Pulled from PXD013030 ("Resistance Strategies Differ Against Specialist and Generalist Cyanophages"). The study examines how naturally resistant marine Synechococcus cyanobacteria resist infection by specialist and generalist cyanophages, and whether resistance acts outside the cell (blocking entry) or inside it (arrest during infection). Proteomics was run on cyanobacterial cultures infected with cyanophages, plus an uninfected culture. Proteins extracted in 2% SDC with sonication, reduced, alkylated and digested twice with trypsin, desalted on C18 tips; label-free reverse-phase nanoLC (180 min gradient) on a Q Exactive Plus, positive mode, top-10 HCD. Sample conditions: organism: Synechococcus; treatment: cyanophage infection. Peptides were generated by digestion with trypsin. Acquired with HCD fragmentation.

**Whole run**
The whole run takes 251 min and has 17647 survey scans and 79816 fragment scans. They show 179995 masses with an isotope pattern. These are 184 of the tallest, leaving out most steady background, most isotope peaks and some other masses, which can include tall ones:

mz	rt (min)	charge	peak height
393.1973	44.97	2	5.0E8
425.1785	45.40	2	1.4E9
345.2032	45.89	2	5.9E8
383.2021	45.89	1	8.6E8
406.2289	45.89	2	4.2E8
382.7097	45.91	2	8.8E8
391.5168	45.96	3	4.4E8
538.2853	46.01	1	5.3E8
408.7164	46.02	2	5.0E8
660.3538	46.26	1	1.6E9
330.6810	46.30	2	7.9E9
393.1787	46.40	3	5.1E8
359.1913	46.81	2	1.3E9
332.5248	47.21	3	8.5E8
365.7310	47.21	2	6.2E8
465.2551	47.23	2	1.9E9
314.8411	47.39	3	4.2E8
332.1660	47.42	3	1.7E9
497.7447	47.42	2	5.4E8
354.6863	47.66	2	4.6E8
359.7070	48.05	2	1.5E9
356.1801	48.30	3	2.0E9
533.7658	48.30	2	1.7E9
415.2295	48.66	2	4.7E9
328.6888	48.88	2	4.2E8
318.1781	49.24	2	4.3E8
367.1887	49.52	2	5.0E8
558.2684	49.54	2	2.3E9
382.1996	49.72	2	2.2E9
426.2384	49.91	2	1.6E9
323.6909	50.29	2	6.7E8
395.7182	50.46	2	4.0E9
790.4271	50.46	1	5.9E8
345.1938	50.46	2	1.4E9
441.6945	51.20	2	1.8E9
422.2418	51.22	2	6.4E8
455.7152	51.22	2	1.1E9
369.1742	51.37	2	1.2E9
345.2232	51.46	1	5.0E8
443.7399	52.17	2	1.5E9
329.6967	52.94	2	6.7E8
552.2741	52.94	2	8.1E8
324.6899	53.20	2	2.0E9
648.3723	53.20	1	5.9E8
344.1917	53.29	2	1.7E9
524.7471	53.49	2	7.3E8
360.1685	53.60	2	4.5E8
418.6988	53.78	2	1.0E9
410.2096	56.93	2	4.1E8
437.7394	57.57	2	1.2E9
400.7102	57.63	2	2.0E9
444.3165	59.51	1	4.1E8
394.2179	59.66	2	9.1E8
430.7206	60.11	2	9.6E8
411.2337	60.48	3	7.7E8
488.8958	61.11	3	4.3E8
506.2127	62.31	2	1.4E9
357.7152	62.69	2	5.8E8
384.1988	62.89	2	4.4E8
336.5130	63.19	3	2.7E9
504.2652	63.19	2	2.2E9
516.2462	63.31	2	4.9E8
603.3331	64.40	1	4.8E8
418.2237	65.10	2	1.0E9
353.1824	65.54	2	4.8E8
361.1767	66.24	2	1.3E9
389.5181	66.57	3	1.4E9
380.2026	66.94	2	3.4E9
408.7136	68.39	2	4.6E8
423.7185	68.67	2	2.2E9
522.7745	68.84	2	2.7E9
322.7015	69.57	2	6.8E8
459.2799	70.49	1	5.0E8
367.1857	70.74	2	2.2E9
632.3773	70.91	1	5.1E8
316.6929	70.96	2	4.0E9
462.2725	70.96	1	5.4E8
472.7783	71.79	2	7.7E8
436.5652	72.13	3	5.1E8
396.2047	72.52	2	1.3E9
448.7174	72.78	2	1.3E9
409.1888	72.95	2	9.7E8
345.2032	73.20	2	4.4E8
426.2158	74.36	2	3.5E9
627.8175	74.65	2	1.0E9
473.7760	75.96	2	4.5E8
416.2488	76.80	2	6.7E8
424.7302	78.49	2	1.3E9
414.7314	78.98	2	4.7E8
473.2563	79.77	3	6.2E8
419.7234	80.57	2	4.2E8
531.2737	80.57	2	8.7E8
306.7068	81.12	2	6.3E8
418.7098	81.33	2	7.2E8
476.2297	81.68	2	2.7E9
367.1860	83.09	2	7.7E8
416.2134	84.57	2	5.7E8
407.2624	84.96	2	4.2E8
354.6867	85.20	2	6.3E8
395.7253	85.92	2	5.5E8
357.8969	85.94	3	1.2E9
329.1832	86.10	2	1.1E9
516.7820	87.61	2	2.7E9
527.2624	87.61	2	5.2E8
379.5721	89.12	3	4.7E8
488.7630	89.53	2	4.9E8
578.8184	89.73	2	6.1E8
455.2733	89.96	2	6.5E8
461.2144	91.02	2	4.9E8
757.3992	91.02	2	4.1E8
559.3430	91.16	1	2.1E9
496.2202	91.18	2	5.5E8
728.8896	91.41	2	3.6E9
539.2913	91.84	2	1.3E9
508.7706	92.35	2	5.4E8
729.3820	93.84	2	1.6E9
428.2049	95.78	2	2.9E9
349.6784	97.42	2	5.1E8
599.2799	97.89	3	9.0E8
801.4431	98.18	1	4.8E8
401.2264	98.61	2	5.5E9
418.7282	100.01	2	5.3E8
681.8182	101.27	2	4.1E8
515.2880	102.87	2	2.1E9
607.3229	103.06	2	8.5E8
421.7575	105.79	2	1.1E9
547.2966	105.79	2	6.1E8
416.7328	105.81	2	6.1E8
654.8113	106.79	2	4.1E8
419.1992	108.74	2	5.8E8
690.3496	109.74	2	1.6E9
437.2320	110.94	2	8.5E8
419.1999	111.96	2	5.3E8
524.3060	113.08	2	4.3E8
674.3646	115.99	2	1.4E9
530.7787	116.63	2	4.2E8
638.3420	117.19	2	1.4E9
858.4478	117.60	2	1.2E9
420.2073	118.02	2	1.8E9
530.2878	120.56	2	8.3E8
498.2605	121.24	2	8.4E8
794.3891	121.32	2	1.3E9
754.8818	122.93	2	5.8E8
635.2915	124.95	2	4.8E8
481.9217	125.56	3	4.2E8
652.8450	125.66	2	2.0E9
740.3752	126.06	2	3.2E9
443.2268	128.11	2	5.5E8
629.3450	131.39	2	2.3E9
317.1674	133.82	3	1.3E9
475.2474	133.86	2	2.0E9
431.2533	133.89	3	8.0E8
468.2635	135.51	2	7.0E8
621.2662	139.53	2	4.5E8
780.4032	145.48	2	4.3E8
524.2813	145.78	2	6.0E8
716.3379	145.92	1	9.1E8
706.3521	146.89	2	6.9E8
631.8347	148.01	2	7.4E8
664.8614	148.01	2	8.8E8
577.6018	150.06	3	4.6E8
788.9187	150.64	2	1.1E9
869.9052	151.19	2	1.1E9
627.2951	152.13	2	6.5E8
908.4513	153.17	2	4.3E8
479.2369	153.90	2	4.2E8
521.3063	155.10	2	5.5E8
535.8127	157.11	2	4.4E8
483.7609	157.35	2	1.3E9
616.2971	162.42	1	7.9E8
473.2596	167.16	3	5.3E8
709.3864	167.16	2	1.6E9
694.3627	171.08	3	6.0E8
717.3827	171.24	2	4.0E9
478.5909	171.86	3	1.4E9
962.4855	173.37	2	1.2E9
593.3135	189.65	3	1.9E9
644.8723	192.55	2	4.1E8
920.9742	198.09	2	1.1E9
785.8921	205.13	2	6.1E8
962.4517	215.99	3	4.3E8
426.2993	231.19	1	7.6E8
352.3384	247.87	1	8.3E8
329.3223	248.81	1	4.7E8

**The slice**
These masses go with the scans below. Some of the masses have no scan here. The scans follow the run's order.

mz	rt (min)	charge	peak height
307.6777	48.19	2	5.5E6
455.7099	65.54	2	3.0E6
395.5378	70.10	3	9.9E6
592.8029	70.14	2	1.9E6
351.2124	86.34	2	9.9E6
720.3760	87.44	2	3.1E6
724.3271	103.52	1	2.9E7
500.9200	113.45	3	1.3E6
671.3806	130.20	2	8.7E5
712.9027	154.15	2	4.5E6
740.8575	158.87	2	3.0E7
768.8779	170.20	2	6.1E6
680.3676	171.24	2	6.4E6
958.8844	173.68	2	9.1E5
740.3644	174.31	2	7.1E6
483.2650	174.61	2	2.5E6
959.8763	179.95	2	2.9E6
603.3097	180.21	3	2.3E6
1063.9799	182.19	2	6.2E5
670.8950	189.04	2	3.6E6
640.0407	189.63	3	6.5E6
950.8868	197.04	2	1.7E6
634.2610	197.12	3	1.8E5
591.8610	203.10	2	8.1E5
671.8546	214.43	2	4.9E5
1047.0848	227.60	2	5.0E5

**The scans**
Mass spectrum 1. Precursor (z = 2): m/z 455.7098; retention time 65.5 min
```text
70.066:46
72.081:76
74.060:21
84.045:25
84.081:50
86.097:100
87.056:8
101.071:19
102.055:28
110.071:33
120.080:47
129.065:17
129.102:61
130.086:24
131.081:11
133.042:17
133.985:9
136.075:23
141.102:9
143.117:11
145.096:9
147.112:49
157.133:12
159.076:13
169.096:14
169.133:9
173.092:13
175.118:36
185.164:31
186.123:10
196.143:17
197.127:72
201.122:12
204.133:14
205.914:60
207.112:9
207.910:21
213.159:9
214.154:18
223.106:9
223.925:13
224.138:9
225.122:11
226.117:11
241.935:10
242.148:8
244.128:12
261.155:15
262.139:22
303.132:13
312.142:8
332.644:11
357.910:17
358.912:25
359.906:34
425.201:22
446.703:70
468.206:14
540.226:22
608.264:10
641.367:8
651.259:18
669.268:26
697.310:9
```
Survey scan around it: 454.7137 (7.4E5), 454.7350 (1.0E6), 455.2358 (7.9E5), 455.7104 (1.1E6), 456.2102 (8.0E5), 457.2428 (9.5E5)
Assignments: 147.11: y1+ +K, 262.14: y2+ +D, 425.20: y3+ +Y, 540.23: y4+ +D, 669.27: y5+ +E, 242.15: b2+ +QI, 129.10: y1-H2O+, 130.09: y1-NH3+, 244.13: y2-H2O+, 651.26: y5-H2O+, 224.14: b2-H2O+, 225.12: b2-NH3+, 468.21: b4-H2O+, 101.07: a1+, 214.15: a2+, 446.70: precursor-H2O++, 84.05: immonium E-H2O, 84.08: immonium K-NH3, 86.10: immonium L/I, 102.06: immonium E, 136.08: immonium Y
Ranking: {"QIEDYDK": "99%"}

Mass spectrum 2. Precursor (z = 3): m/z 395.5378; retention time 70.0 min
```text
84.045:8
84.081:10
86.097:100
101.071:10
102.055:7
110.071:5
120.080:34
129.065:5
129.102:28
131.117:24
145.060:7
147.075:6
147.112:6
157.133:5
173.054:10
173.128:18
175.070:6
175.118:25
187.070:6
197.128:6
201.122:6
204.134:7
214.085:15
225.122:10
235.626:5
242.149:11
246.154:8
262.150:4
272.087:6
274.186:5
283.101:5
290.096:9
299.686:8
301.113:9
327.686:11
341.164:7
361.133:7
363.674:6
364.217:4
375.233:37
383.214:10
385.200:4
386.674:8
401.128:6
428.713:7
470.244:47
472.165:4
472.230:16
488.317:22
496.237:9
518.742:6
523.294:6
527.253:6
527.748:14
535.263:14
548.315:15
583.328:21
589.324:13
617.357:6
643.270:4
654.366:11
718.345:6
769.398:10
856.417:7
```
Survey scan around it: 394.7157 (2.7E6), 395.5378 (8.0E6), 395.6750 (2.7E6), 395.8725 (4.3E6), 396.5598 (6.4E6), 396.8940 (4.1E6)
Assignments: 175.12: y1+ +R, 246.15: y2+ +A, 383.21: y3+ +H, 470.24: y4+ +S, 235.63: y4++, 583.33: y5+ +L, 654.37: y6+ +A, 327.69: y6++, 769.40: y7+ +D, 385.20: y7++, 856.42: y8+ +S, 428.71: y8++, 472.23: y9++ +S, 242.15: b2+ +LQ, 527.25: y10-H2O++, 527.75: y10-NH3++, 225.12: b2-NH3+, 147.08: SS-CO internal, 173.13: LS-CO internal, 175.07: SS internal, 187.07: DA internal, 201.12: LS internal, 272.09: SSD-H2O internal, 290.10: SSD internal, 361.13: SSDA internal, 84.05: immonium Q-NH3, 86.10: immonium L/I, 101.07: immonium Q, 110.07: immonium H
Ranking: {"LQSSDALSHAR": "99%"}

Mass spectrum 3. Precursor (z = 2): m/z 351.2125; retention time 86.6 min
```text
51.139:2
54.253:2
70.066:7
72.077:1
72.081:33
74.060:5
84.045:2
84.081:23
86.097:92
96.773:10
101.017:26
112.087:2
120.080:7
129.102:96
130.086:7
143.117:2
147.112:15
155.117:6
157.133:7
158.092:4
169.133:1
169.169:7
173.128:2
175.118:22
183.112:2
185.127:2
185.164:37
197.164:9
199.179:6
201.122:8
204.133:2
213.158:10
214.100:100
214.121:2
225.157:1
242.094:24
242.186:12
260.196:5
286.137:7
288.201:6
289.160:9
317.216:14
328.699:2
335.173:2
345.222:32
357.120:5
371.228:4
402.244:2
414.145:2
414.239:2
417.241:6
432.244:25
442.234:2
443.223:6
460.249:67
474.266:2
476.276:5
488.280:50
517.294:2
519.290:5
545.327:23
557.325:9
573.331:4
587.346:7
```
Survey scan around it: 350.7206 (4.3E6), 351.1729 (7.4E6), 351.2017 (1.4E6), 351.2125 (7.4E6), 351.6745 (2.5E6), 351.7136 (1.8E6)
Assignments: 147.11: y1+ +K, 260.20: y2+ +I, 317.22: y3+ +G, 517.29: y5+ +EA, 185.13: b2+ +AI, 129.10: y1-H2O+, 130.09: y1-NH3+, 242.19: y2-H2O+, 371.23: y4-NH3+, 157.13: a2+, 84.05: immonium E-H2O, 84.08: immonium K-NH3, 86.10: immonium L/I
Ranking: {"AIEAGIK": "90%"}

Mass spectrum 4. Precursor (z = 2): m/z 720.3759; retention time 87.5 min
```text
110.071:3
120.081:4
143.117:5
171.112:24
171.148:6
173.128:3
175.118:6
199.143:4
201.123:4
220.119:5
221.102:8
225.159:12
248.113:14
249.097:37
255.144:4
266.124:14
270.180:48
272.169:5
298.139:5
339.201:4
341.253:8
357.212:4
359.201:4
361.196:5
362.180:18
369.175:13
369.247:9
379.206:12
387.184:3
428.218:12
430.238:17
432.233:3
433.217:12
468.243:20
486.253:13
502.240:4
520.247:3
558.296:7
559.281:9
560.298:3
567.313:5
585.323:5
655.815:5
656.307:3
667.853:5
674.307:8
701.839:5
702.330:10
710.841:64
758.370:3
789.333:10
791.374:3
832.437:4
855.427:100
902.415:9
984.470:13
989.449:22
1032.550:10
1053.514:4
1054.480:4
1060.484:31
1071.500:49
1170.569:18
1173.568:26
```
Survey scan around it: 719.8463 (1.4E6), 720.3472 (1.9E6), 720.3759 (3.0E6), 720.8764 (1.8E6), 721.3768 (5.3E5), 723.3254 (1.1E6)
Assignments: 175.12: y1+ +R, 430.24: y4+ +PAS, 558.30: y5+ +Q, 758.37: y7+ +AE, 855.43: y8+ +P, 428.22: y8++, 984.47: y9+ +E, 1071.50: y10+ +S, 1170.57: y11+ +V, 171.11: b2+ +VA, 270.18: b3+ +V, 369.25: b4+ +V, 585.32: b6+ +SE, 1054.48: y10-NH3+, 567.31: b6-H2O+, 143.12: a2+, 341.25: a4+, 171.15: VV-CO internal, 199.14: VV internal, 298.14: EPA internal, 357.21: AVVS internal
Ranking: {"VAVVSEPAEQPASR": "99%"}

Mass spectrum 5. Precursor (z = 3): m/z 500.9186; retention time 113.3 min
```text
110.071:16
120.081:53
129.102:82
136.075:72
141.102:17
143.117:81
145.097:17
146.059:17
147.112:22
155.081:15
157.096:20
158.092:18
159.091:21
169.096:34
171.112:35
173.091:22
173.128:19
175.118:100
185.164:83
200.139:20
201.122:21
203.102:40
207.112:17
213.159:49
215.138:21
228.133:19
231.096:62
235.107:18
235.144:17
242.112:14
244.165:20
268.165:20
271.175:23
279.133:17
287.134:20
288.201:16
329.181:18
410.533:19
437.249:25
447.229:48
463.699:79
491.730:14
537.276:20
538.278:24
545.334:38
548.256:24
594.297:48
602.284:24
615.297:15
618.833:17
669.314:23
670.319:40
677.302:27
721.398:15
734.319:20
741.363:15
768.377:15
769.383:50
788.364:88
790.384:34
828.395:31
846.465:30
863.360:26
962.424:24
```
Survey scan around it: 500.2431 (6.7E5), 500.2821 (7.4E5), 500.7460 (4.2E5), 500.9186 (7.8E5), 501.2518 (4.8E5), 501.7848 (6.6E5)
Assignments: 175.12: y1+ +R, 677.30: y5+, 734.32: y6+ +G, 863.36: y7+ +E, 962.42: y8+ +V, 615.30: y11++ +PAV, 410.53: y11+++, 171.11: b2+ +GI, 158.09: y1-NH3+, 143.12: a2+, 244.17: a3+, 268.17: PAV internal, 110.07: immonium H, 136.08: immonium Y
Ranking: {"GITPAVVEGDSYHR": "99%"}

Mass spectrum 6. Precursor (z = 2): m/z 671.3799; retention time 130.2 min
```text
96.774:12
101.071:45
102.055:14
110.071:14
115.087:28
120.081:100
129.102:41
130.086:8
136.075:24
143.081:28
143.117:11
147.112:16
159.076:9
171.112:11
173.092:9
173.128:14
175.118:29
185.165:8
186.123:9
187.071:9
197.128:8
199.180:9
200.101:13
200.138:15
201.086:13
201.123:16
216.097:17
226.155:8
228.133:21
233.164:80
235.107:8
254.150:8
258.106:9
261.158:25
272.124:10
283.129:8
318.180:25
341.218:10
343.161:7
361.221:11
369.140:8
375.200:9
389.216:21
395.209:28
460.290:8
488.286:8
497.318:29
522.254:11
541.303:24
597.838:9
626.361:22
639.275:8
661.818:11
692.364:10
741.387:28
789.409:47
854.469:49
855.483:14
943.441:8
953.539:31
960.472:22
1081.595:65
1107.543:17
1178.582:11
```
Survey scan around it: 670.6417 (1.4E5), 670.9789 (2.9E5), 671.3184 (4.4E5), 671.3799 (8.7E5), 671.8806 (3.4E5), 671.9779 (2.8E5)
Assignments: 147.11: y1+ +K, 497.32: y4+ +PRP, 626.36: y5+ +E, 741.39: y6+ +D, 854.47: y7+ +L, 953.54: y8+ +V, 1081.60: y10+ +GA, 541.30: y10++, 597.84: y11++ +I, 261.16: b2+ +FI, 318.18: b3+ +G, 389.22: b4+ +A, 488.29: b5+ +V, 129.10: y1-H2O+, 130.09: y1-NH3+, 226.16: y2-H2O+, 233.16: a2+, 361.22: a4+, 460.29: a5+, 143.12: IG-CO internal, 171.11: IG internal, 228.13: GAV internal, 341.22: IGAV internal, 102.06: immonium E, 120.08: immonium F
Ranking: {"FIGAVLDEPRPK": "99%"}

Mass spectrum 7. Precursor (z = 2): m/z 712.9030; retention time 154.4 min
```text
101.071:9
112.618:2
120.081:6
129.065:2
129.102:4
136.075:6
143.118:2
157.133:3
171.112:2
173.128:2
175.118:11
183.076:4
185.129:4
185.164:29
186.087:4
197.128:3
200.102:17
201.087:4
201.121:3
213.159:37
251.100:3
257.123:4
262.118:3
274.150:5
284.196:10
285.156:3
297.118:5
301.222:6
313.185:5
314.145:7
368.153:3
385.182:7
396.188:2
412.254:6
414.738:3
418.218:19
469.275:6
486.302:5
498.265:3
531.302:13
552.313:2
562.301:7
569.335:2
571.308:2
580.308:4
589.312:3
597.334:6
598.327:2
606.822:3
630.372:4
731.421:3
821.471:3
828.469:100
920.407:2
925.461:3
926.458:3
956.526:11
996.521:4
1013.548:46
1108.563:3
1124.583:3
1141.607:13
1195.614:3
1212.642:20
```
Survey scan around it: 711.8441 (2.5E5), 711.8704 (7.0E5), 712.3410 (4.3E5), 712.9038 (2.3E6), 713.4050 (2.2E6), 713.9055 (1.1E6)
Assignments: 175.12: y1+ +R, 418.22: y3+ +GW, 531.30: y4+ +I, 630.37: y5+ +V, 731.42: y6+ +T, 828.47: y7+ +P, 414.74: y7++, 956.53: y8+ +Q, 1013.55: y9+ +G, 1141.61: y10+ +Q, 571.31: y10++, 1212.64: y11+ +A, 606.82: y11++, 213.16: b2+ +VL, 284.20: b3+ +A, 412.25: b4+ +Q, 469.28: b5+ +G, 597.33: b6+ +Q, 996.52: y9-NH3+, 1124.58: y10-NH3+, 562.30: y10-H2O++, 1195.61: y11-NH3+, 580.31: b6-NH3+, 185.16: a2+, 569.34: a6+, 143.12: IG-CO internal, 157.13: LA-CO internal, 171.11: IG internal, 173.13: TV-CO internal, 185.13: LA internal, 186.09: QG internal, 200.10: AQ internal, 201.12: TV internal, 257.12: AQG internal, 313.19: LAQ internal, 314.15: QGQ internal, 385.18: AQGQ internal, 101.07: immonium Q
Ranking: {"VLAQGQPTVIGWR": "99%"}

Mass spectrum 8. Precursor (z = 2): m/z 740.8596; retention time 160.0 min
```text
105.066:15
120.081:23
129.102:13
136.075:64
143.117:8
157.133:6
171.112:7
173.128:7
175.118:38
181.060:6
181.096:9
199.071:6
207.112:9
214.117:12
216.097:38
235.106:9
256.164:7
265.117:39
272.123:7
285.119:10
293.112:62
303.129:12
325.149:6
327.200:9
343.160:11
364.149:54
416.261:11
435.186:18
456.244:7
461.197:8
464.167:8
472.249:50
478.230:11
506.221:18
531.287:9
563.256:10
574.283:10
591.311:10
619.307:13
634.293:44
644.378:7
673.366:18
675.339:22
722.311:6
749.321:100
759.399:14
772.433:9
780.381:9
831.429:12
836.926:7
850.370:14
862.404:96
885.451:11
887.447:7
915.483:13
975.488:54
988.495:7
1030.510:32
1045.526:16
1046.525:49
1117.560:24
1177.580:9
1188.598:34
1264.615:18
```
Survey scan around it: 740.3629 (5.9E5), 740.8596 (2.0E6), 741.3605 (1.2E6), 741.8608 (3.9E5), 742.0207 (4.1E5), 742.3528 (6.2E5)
Assignments: 175.12: y1+ +R, 563.26: y4+ +C(+57.02)LD, 634.29: y5+ +A, 749.32: y6+ +N(+0.98), 862.40: y7+ +L, 975.49: y8+ +L, 1046.53: y9+ +A, 1117.56: y10+ +A, 1188.60: y11+ +A, 293.11: b2+ +YE, 364.15: b3+ +A, 435.19: b4+ +A, 506.22: b5+ +A, 619.31: b6+ +L, 265.12: a2+, 478.23: a5+, 591.31: a6+, 214.12: AAA internal, 256.16: AAL internal, 272.12: EAA internal, 327.20: AAAL internal, 343.16: EAAA internal, 136.08: immonium Y
Ranking: {"YEAAALLN(+0.98)AC(+57.02)LDR": "99%"}

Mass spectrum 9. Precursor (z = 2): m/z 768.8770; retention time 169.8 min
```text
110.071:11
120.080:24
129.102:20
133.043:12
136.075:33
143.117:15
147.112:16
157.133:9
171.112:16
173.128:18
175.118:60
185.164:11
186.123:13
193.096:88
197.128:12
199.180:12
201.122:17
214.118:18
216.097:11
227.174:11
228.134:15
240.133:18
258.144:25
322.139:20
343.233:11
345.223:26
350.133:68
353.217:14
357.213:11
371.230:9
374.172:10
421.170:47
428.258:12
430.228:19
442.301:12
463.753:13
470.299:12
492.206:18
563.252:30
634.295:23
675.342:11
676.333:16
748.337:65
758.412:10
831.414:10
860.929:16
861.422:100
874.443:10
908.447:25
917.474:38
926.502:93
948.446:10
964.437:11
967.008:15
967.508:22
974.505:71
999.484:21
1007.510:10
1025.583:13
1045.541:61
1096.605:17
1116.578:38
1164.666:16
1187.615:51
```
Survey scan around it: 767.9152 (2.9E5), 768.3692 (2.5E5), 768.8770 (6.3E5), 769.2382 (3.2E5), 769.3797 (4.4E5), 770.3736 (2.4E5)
Assignments: 175.12: y1+ +R, 634.30: y5+, 748.34: y6+ +N, 861.42: y7+ +L, 1045.54: y9+ +AL, 1116.58: y10+ +A, 1187.62: y11+ +A, 350.13: b2+ +(+57.02)-YE, 421.17: b3+ +A, 492.21: b4+ +A, 676.33: b6+ +AL, 193.10: a1+, 322.14: a2+, 199.18: LL-CO internal, 214.12: AAA internal, 227.17: LL internal, 228.13: LN internal, 133.04: immonium C(cam), 136.08: immonium Y
Ranking: {"(+57.02)-YEAAALLNAC(+57.02)LDR": "60%", "YE(+57.02)AAALLNAC(+57.02)LDR": "10%", "another sequence or form": "30%"}

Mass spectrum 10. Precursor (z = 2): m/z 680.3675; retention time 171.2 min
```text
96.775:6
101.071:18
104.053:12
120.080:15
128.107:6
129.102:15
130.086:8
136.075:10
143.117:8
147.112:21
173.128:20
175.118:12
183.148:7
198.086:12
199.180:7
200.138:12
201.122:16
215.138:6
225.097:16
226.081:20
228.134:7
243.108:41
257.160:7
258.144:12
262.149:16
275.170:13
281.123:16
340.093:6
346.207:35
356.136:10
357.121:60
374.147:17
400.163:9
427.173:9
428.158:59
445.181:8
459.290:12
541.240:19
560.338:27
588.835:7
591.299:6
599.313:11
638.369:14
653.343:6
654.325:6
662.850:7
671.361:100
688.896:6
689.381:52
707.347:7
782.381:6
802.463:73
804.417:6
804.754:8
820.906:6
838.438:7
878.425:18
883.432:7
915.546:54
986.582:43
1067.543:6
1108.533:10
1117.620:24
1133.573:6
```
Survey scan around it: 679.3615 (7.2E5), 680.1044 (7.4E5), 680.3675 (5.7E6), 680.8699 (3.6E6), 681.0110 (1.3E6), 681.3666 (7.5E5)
Assignments: 147.11: y1+ +K, 275.17: y2+ +Q, 346.21: y3+ +A, 459.29: y4+ +I, 560.34: y5+ +T, 689.38: y6+ +E, 802.46: y7+ +L, 915.55: y8+ +L, 986.58: y9+ +A, 1117.62: y10+ +M, 243.11: b2+ +QN, 374.15: b3+ +M, 445.18: b4+ +A, 129.10: y1-H2O+, 130.09: y1-NH3+, 257.16: y2-H2O+, 258.14: y2-NH3+, 225.10: b2-H2O+, 226.08: b2-NH3+, 356.14: b3-H2O+, 357.12: b3-NH3+, 427.17: b4-H2O+, 428.16: b4-NH3+, 541.24: b5-NH3+, 653.34: b6-H2O+, 654.33: b6-NH3+, 782.38: b7-H2O+, 883.43: b8-H2O+, 1067.54: b10-H2O+, 101.07: a1+, 215.14: TI internal, 104.05: immonium M
Ranking: {"QNMALLETIAQK": "99%"}

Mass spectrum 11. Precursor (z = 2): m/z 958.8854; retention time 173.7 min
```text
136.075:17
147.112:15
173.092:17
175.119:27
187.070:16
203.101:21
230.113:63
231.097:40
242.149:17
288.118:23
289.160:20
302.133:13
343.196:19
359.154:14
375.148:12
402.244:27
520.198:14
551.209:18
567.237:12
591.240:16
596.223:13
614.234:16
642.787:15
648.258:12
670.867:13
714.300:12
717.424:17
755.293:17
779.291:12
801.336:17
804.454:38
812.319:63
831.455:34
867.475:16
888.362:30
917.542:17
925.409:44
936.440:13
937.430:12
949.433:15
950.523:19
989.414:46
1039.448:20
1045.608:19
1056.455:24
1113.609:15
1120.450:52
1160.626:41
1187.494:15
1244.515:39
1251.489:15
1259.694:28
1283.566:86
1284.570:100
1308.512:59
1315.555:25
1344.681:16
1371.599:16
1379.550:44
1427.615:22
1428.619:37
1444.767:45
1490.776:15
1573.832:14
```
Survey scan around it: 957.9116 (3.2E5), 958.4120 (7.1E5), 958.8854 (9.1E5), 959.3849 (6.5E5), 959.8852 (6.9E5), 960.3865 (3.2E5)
Assignments: 175.12: y1+ +R, 567.24: y4+ +NMM(+15.99), 714.30: y5+ +F, 801.34: y6+ +S, 888.36: y7+ +S, 989.41: y8+ +T, 1120.45: y9+ +M, 1251.49: y10+ +M, 1308.51: y11+ +G, 1379.55: y12+ +A, 173.09: b2+ +TA, 288.12: b3+ +D, 375.15: b4+ +S, 925.41: y8-CH4SO+, 1056.46: y9-CH4SO+, 1187.49: y10-CH4SO+, 1244.52: y11-CH4SO+, 1315.56: y12-CH4SO+, 520.20: b5-H2O+, 591.24: b6-H2O+, 648.26: b7-H2O+, 779.29: b8-H2O+, 136.08: immonium Y
Ranking: {"TADSYAGMMTSSFNMM(+15.99)R": "50%", "TADSYAGMMTSSFNM(+15.99)MR": "50%"}

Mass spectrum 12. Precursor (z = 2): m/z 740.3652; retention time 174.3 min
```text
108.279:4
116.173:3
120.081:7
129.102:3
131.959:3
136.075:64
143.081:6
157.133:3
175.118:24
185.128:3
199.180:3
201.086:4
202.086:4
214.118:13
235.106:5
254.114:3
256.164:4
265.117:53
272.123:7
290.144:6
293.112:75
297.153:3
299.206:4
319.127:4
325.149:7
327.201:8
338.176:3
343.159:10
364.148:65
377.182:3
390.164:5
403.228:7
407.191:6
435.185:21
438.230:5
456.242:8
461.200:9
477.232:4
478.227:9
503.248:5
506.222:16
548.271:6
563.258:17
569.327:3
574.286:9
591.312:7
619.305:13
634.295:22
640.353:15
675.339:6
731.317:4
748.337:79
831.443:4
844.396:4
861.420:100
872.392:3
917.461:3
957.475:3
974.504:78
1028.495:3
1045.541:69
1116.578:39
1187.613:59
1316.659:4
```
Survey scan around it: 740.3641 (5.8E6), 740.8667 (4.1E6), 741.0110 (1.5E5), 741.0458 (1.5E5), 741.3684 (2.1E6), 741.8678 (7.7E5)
Against scan 8, the neutral mass is about 0.99 Da lighter. Recurring here: that scan's b2+, b3+, b4+, b5+, b6+, y1+, y4+ and y5+. Shifted by that mass: scan 8's y6+ to 748.34, y7+ to 861.42, y8+ to 974.50, y9+ to 1045.54, y10+ to 1116.58.
Assignments: 175.12: y1+ +R, 290.14: y2+ +D, 403.23: y3+ +L, 563.26: y4+ +C(+57.02), 634.30: y5+ +A, 748.34: y6+ +N, 861.42: y7+ +L, 974.50: y8+ +L, 1045.54: y9+ +A, 1116.58: y10+ +A, 1187.61: y11+ +A, 1316.66: y12+ +E, 293.11: b2+ +YE, 364.15: b3+ +A, 435.19: b4+ +A, 506.22: b5+ +A, 619.31: b6+ +L, 917.46: b9+ +LNA, 731.32: y6-NH3+, 844.40: y7-NH3+, 957.48: y8-NH3+, 265.12: a2+, 407.19: a4+, 478.23: a5+, 591.31: a6+, 143.08: AA internal, 157.13: AL-CO internal, 185.13: AL internal, 201.09: EA internal, 214.12: AAA internal, 254.11: EAA-H2O internal, 256.16: AAL internal, 272.12: EAA internal, 327.20: AAAL internal, 343.16: EAAA internal, 136.08: immonium Y
Ranking: {"YEAAALLNAC(+57.02)LDR": "99%"}

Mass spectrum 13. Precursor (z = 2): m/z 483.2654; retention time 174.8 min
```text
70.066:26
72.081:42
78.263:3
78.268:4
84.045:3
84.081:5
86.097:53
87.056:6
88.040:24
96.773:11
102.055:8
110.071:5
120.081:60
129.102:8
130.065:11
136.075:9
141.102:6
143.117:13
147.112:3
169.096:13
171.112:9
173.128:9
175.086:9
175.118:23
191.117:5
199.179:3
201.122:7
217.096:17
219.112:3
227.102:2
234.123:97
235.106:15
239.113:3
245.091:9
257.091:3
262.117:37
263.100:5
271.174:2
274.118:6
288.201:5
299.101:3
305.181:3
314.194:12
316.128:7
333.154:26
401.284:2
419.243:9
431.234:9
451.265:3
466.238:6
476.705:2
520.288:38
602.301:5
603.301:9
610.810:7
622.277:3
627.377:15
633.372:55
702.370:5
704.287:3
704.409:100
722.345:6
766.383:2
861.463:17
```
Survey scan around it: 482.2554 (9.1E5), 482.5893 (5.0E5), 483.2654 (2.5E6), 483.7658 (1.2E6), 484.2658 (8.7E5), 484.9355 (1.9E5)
Assignments: 175.12: y1+ +R, 288.20: y2+ +L, 419.24: y3+ +M, 520.29: y4+ +T, 633.37: y5+ +L, 704.41: y6+ +A, 262.12: b2+ +NF, 333.15: b3+ +A, 271.17: y2-NH3+, 245.09: b2-NH3+, 316.13: b3-NH3+, 87.06: a1+, 234.12: a2+, 191.12: FA-CO internal, 219.11: FA internal, 86.10: immonium L/I, 120.08: immonium F
Ranking: {"NFALTMLR": "99%"}

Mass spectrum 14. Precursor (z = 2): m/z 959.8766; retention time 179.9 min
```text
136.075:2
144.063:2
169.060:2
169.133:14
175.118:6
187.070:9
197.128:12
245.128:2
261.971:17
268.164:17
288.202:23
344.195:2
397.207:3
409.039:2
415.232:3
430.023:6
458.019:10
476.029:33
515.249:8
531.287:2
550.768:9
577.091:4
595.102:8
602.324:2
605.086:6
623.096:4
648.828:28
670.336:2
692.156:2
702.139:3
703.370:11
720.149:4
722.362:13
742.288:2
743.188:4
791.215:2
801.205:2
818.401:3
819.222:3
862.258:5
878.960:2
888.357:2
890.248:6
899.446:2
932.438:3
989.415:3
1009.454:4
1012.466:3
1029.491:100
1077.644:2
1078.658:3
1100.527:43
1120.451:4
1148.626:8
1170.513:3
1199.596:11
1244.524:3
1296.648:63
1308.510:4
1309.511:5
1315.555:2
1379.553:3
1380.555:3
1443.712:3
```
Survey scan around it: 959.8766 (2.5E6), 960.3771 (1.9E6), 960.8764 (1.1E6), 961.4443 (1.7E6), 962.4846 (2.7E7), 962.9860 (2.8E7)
Assignments: 175.12: y1+ +R, 888.36: y7+, 989.42: y8+ +T, 1120.45: y9+ +M, 1308.51: y11+ +GM, 1379.55: y12+ +A, 1244.52: y11-CH4SO+, 1315.56: y12-CH4SO+, 136.08: immonium Y, 1309.51: y11+ isotope, 1380.56: y12+ isotope
Ranking: {"TADSYAGMMTSSFNM(+15.99)MR with an M+2 precursor": "30%", "TADSYAGMMTSSFNMM(+15.99)R with an M+2 precursor": "20%", "another sequence or form": "50%"}

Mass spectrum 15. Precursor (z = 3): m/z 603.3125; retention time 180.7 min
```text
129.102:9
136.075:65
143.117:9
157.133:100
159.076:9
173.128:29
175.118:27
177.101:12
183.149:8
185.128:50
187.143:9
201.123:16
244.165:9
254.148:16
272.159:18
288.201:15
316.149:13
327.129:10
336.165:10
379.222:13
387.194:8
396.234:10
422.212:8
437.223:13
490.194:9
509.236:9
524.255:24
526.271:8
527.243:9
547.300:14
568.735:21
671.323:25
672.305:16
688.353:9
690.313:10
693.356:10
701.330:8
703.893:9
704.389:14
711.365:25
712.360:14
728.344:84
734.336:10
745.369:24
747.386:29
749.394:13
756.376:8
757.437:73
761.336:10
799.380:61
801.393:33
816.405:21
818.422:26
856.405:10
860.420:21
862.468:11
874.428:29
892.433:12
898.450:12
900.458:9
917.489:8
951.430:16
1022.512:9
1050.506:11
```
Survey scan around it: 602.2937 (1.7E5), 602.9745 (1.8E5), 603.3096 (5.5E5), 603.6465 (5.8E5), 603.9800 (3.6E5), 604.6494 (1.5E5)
Assignments: 175.12: y1+ +R, 288.20: y2+ +L, 547.30: y5+ +MAG, 757.44: y7+ +PL, 379.22: y7++, 951.43: b8+, 1050.51: b9+ +V, 387.19: b7-H2O++
Ranking: {"RFEVATSC(+57.02)VPLMAGLR with an M+1 precursor": "55%", "another sequence or form": "45%"}

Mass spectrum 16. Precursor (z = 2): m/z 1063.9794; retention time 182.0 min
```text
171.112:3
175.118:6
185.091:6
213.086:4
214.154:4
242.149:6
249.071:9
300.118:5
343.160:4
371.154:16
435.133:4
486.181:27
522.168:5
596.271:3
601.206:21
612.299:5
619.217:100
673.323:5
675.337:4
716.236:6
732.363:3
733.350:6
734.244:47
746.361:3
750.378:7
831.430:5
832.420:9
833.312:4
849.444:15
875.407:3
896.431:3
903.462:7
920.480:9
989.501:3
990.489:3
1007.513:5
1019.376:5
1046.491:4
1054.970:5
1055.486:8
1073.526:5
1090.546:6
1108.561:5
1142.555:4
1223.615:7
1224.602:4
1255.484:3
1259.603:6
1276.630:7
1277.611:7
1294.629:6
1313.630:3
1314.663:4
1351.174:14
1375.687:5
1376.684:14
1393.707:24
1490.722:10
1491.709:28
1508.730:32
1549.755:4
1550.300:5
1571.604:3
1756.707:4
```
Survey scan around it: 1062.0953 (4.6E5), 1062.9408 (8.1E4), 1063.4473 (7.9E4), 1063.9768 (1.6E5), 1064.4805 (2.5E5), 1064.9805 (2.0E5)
Assignments: 249.07: y2+ +DD, 435.13: y4+ +GE, 522.17: y5+ +S, 619.22: y6+ +P, 734.24: y7+ +D, 833.31: y8+ +V, 242.15: b2+ +QL, 750.38: b6+, 849.44: b7+ +V, 920.48: b8+ +A, 1007.51: b9+ +S, 1108.56: b10+ +T, 1294.63: b11+ +W, 1393.71: b12+ +V, 1508.73: b13+ +D, 601.21: y6-H2O+, 716.24: y7-H2O+, 732.36: b6-H2O+, 733.35: b6-NH3+, 831.43: b7-H2O+, 832.42: b7-NH3+, 903.46: b8-NH3+, 989.50: b9-H2O+, 990.49: b9-NH3+, 1090.55: b10-H2O+, 1276.63: b11-H2O+, 1277.61: b11-NH3+, 1375.69: b12-H2O+, 1376.68: b12-NH3+, 1490.72: b13-H2O+, 1491.71: b13-NH3+, 746.36: b13-NH3++, 214.15: a2+, 1054.97: precursor-H2O++, 171.11: VA internal, 185.09: PS internal, 213.09: DP internal, 300.12: DPS internal, 371.15: PSGE internal, 486.18: PSGED internal
Ranking: {"QLEELHVASTWVDPSGEDD": "99%"}

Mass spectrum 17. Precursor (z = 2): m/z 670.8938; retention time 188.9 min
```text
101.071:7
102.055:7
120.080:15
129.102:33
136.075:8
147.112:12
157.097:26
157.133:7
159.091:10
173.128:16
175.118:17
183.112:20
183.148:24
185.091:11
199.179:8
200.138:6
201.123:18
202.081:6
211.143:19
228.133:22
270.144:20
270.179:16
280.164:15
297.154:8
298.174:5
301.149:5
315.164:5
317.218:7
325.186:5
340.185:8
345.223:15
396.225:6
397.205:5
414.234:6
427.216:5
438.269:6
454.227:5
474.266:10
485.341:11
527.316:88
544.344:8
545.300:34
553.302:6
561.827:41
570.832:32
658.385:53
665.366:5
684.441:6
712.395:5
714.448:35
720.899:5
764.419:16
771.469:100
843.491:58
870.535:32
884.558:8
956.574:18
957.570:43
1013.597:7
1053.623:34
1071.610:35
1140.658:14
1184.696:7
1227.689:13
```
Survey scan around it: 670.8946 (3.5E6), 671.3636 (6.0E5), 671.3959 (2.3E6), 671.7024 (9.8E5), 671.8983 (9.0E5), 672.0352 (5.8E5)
Assignments: 147.11: y1+ +K, 317.22: y3+ +GL, 544.34: y5+ +NL, 714.45: y7+ +GL, 843.49: y8+ +E, 956.57: y9+ +I, 1053.62: y10+ +P, 527.32: y10++, 1140.66: y11+ +S, 570.83: y11++, 1227.69: y12+ +S, 201.12: b2+ +IS, 129.10: y1-H2O+, 561.83: y11-H2O++, 183.11: b2-H2O+, 270.14: b3-H2O+, 173.13: a2+, 280.16: SPI-H2O internal, 298.17: SPI internal, 340.19: PIE internal, 397.21: PIEG internal, 427.22: SPIE internal, 102.06: immonium E
Ranking: {"ISSPIEGLNLGLK": "99%"}

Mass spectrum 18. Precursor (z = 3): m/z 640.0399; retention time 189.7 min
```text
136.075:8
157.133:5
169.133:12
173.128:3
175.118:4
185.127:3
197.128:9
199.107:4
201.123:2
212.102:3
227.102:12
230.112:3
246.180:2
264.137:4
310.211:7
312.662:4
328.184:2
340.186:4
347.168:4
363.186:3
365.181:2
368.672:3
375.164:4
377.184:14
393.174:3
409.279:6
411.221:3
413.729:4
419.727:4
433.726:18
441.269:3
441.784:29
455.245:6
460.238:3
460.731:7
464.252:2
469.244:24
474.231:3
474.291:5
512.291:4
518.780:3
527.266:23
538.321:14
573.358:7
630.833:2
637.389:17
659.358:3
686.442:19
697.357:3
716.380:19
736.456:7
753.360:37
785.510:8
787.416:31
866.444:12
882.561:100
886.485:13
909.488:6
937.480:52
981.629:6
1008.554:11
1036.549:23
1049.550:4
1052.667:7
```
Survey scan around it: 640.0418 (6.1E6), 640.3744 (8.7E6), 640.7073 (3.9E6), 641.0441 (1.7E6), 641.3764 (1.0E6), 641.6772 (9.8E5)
Assignments: 246.18: y2+ +VK, 173.13: y3++ +V, 474.29: y4+ +E, 573.36: y5+ +V, 686.44: y6+ +L, 785.51: y7+ +V, 882.56: y8+ +P, 441.78: y8++, 981.63: y9+ +V, 1052.67: y10+ +A, 527.27: b4+, 264.14: b4++, 312.66: b5++ +P, 753.36: b6+ +E, 377.18: b6++, 866.44: b7+ +I, 433.73: b7++, 937.48: b8+ +A, 469.24: b8++, 1036.55: b9+ +V, 518.78: b9++, 368.67: b6-NH3++, 460.24: b8-H2O++, 460.73: b8-NH3++, 909.49: a8+, 1008.55: a9+, 157.13: IA-CO internal, 169.13: VP-CO internal, 185.13: IA internal, 197.13: VP internal, 199.11: PE-CO internal, 227.10: PE internal, 310.21: PVL internal, 328.18: VEV internal, 340.19: PEI internal, 409.28: VPVL internal, 411.22: PEIA internal, 441.27: VLVE internal, 538.32: PVLVE internal, 637.39: PVLVEV internal
Ranking: {"RQNQPEIAVPVLVEVVK": "99%"}

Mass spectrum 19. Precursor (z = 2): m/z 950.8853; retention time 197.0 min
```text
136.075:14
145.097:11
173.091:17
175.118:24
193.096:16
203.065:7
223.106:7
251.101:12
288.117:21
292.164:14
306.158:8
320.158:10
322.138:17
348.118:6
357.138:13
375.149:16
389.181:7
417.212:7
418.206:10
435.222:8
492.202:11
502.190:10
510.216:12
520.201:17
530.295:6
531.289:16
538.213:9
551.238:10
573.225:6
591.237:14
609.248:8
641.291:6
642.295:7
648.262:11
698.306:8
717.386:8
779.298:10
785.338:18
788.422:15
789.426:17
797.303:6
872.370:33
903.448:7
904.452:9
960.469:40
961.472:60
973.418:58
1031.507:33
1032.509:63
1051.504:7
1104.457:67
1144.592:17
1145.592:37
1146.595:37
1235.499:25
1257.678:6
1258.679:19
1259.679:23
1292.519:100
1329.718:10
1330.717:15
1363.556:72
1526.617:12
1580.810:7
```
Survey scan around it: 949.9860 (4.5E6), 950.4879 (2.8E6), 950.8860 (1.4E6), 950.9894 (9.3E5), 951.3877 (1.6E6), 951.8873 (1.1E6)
Assignments: 175.12: y1+ +R, 306.16: y2+ +M, 551.24: y4+ +NM, 698.31: y5+ +F, 785.34: y6+ +S, 872.37: y7+ +S, 973.42: y8+ +T, 1104.46: y9+ +M, 1235.50: y10+ +M, 1292.52: y11+ +G, 1363.56: y12+ +A, 1526.62: y13+ +Y, 173.09: b2+ +TA, 288.12: b3+ +D, 375.15: b4+ +S, 538.21: b5+ +Y, 609.25: b6+ +A, 797.30: b8+ +GM, 357.14: b4-H2O+, 520.20: b5-H2O+, 591.24: b6-H2O+, 648.26: b7-H2O+, 779.30: b8-H2O+, 145.10: a2+, 510.22: a5+, 203.07: DS internal, 223.11: SY-CO internal, 251.10: SY internal, 322.14: SYA internal, 136.08: immonium Y
Ranking: {"TADSYAGMMTSSFNMMR": "99%"}

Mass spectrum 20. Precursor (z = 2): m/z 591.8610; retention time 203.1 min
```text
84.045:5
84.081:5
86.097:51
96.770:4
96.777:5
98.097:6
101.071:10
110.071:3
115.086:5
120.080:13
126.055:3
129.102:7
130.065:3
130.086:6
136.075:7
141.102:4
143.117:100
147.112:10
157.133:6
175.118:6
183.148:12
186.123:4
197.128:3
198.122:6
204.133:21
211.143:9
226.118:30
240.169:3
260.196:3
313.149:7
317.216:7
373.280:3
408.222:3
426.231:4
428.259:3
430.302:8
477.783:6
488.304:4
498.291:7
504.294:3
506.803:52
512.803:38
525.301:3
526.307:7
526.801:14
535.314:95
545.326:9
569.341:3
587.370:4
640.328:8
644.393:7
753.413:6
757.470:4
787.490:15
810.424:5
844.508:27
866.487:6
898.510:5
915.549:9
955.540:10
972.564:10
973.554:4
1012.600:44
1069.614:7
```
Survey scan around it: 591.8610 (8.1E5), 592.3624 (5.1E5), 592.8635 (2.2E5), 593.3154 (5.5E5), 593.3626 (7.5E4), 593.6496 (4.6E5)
Assignments: 204.13: y1+ +K(+57.02), 317.22: y2+ +L, 430.30: y3+ +L, 545.33: y4+ +D, 644.39: y5+ +V, 757.47: y6+ +L, 844.51: y7+ +S, 972.56: y8+ +Q, 1069.61: y9+ +P, 535.31: y9++, 211.14: b2+ +IP, 426.23: b4+ +QS, 753.41: b7+ +LVD, 866.49: b8+ +L, 186.12: y1-H2O+, 955.54: y8-NH3+, 477.78: y8-H2O++, 526.31: y9-H2O++, 526.80: y9-NH3++, 408.22: b4-H2O+, 183.15: a2+, 198.12: PQ-CO internal, 226.12: PQ internal, 313.15: PQS internal, 525.30: PQSLV internal, 640.33: PQSLVD internal, 84.05: immonium Q-NH3, 86.10: immonium L/I, 101.07: immonium Q
Ranking: {"IPQSLVDLLK(+57.02)": "40%", "IPQSLVD(+57.02)LLK": "25%", "another sequence or form": "35%"}

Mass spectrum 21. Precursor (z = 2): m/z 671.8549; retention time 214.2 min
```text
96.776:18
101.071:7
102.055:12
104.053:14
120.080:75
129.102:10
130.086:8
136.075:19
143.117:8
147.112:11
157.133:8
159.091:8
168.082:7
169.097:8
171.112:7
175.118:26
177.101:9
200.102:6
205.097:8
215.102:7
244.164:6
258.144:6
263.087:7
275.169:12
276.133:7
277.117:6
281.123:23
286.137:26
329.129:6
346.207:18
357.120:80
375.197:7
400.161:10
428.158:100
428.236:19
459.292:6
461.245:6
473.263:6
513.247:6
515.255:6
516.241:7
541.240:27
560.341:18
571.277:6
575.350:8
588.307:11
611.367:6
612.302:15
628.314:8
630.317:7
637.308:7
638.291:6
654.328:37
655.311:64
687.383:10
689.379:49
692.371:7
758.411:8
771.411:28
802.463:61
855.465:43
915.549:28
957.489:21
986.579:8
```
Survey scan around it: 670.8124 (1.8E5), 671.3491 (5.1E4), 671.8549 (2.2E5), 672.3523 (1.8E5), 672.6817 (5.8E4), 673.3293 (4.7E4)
Against scan 10, the neutral mass is about 17.03 Da lighter. Recurring here: that scan's y2+, y3+, y4+, y5+, y6+, y7+, y8+ and y9+. Shifted by that mass: scan 10's b3+ to 357.12, b4+ to 428.16.
Assignments: 147.11: y1+ +K, 275.17: y2+ +Q, 346.21: y3+ +A, 459.29: y4+ +I, 560.34: y5+ +T, 689.38: y6+ +E, 802.46: y7+ +L, 915.55: y8+ +L, 986.58: y9+ +A, 357.12: b3+ +(-17.03)-QNM, 428.16: b4+ +A, 541.24: b5+ +L, 654.33: b6+ +L, 129.10: y1-H2O+, 130.09: y1-NH3+, 258.14: y2-NH3+, 329.13: a3+, 400.16: a4+, 513.25: a5+, 200.10: AQ internal, 101.07: immonium Q, 102.06: immonium E, 104.05: immonium M
Ranking: {"(-17.03)-QNMALLETIAQK": "99%"}

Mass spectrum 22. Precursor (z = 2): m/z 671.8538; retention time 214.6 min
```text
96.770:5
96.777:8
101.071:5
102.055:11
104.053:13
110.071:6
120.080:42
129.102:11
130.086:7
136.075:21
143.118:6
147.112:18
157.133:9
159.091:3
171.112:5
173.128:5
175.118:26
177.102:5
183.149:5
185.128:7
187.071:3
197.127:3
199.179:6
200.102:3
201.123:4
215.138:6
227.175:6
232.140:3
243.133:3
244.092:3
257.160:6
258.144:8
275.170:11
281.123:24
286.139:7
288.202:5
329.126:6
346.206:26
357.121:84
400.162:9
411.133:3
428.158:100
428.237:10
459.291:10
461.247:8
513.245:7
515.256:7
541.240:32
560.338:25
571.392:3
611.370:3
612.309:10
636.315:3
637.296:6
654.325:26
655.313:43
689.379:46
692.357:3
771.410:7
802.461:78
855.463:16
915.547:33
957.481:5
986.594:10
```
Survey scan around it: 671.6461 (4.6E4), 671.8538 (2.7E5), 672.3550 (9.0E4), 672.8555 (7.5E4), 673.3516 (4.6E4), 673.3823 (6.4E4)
The same precursor as scan 21 and at about the same time. Recurring here: that scan's y1+, y2+, y3+, y4+, y5+, y6+, y7+ and y8+.
Assignments: 147.11: y1+ +K, 275.17: y2+ +Q, 346.21: y3+ +A, 459.29: y4+ +I, 560.34: y5+ +T, 689.38: y6+ +E, 802.46: y7+ +L, 915.55: y8+ +L, 357.12: b3+ +(-17.03)-QNM, 428.16: b4+ +A, 541.24: b5+ +L, 654.33: b6+ +L, 129.10: y1-H2O+, 130.09: y1-NH3+, 257.16: y2-H2O+, 258.14: y2-NH3+, 411.13: b4-NH3+, 636.32: b6-H2O+, 637.30: b6-NH3+, 329.13: a3+, 400.16: a4+, 513.25: a5+, 157.13: AL-CO internal, 185.13: AL internal, 197.13: TI-H2O internal, 199.18: LL-CO internal, 200.10: AQ internal, 215.14: TI internal, 227.18: LL internal, 243.13: LE internal, 101.07: immonium Q, 102.06: immonium E, 104.05: immonium M
Ranking: {"(-17.03)-QNMALLETIAQK": "99%"}

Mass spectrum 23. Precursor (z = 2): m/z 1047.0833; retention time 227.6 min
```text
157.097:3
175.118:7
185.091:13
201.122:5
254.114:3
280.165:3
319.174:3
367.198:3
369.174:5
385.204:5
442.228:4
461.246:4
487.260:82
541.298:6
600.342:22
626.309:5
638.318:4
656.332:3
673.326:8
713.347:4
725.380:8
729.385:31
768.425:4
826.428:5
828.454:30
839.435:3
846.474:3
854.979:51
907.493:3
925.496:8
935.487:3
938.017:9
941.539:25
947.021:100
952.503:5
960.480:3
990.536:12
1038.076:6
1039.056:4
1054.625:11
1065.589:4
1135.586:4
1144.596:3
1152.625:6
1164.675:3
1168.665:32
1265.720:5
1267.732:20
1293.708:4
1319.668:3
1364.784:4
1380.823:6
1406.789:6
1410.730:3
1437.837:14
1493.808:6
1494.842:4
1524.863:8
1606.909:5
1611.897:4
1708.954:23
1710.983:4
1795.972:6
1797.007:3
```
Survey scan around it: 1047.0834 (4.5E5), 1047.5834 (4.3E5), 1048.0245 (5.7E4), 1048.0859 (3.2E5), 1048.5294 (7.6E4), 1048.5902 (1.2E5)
Assignments: 175.12: y1+ +R, 319.17: y3+ +GS, 487.26: y5+ +PA, 600.34: y6+ +I, 729.39: y7+ +E, 828.45: y8+ +V, 941.54: y9+ +L, 1054.63: y10+ +L, 1168.67: y11+ +N, 1267.73: y12+ +V, 1380.82: y13+ +L, 1437.84: y14+ +G, 1524.86: y15+ +S, 1611.90: y16+ +S, 1708.95: y17+ +P, 854.98: y17++, 1795.97: y18+ +S, 947.02: y19++ +P, 990.54: y20++ +S, 201.12: b2+ +LS, 385.20: b4+ +PS, 656.33: b7+ +PSS, 713.35: b8+ +G, 826.43: b9+ +L, 925.50: b10+ +V, 1152.63: b12+ +NL, 1265.72: b13+ +L, 1364.78: b14+ +V, 1493.81: b15+ +E, 1606.91: b16+ +I, 846.47: y17-NH3++, 938.02: y19-H2O++, 280.17: b3-H2O+, 367.20: b4-H2O+, 638.32: b7-H2O+, 907.49: b10-H2O+, 1135.59: b12-NH3+, 1038.08: precursor-H2O++, 157.10: SP-CO internal, 185.09: SP internal, 369.17: SPSP internal, 442.23: PSSGL internal, 541.30: PSSGLV internal
Ranking: {"LSPSPSSGLVNLLVEIPAGSR": "99%"}

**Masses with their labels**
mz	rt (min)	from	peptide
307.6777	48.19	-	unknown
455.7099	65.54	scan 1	QIEDYDK
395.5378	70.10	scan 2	LQSSDALSHAR
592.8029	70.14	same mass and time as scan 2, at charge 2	LQSSDALSHAR
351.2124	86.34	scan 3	AIEAGIK
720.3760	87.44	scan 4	VAVVSEPAEQPASR
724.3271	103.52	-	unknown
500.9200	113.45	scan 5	GITPAVVEGDSYHR
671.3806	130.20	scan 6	FIGAVLDEPRPK
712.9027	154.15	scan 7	VLAQGQPTVIGWR
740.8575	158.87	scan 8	YEAAALLN(+0.98)AC(+57.02)LDR
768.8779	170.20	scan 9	(+57.02)-YEAAALLNAC(+57.02)LDR (uncertain)
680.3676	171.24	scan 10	QNMALLETIAQK
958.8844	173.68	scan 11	TADSYAGMMTSSFNMM(+15.99)R (site uncertain)
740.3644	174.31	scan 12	YEAAALLNAC(+57.02)LDR
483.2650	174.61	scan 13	NFALTMLR
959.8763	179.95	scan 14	TADSYAGMMTSSFNM(+15.99)MR with an M+2 precursor (only a guess)
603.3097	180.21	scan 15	RFEVATSC(+57.02)VPLMAGLR with an M+1 precursor (uncertain)
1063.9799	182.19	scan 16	QLEELHVASTWVDPSGEDD
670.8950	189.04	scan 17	ISSPIEGLNLGLK
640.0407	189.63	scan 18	RQNQPEIAVPVLVEVVK
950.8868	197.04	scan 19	TADSYAGMMTSSFNMMR
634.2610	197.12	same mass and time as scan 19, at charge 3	TADSYAGMMTSSFNMMR
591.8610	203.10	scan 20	IPQSLVDLLK(+57.02) (only a guess)
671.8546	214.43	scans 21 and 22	(-17.03)-QNMALLETIAQK
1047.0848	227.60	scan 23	LSPSPSSGLVNLLVEIPAGSR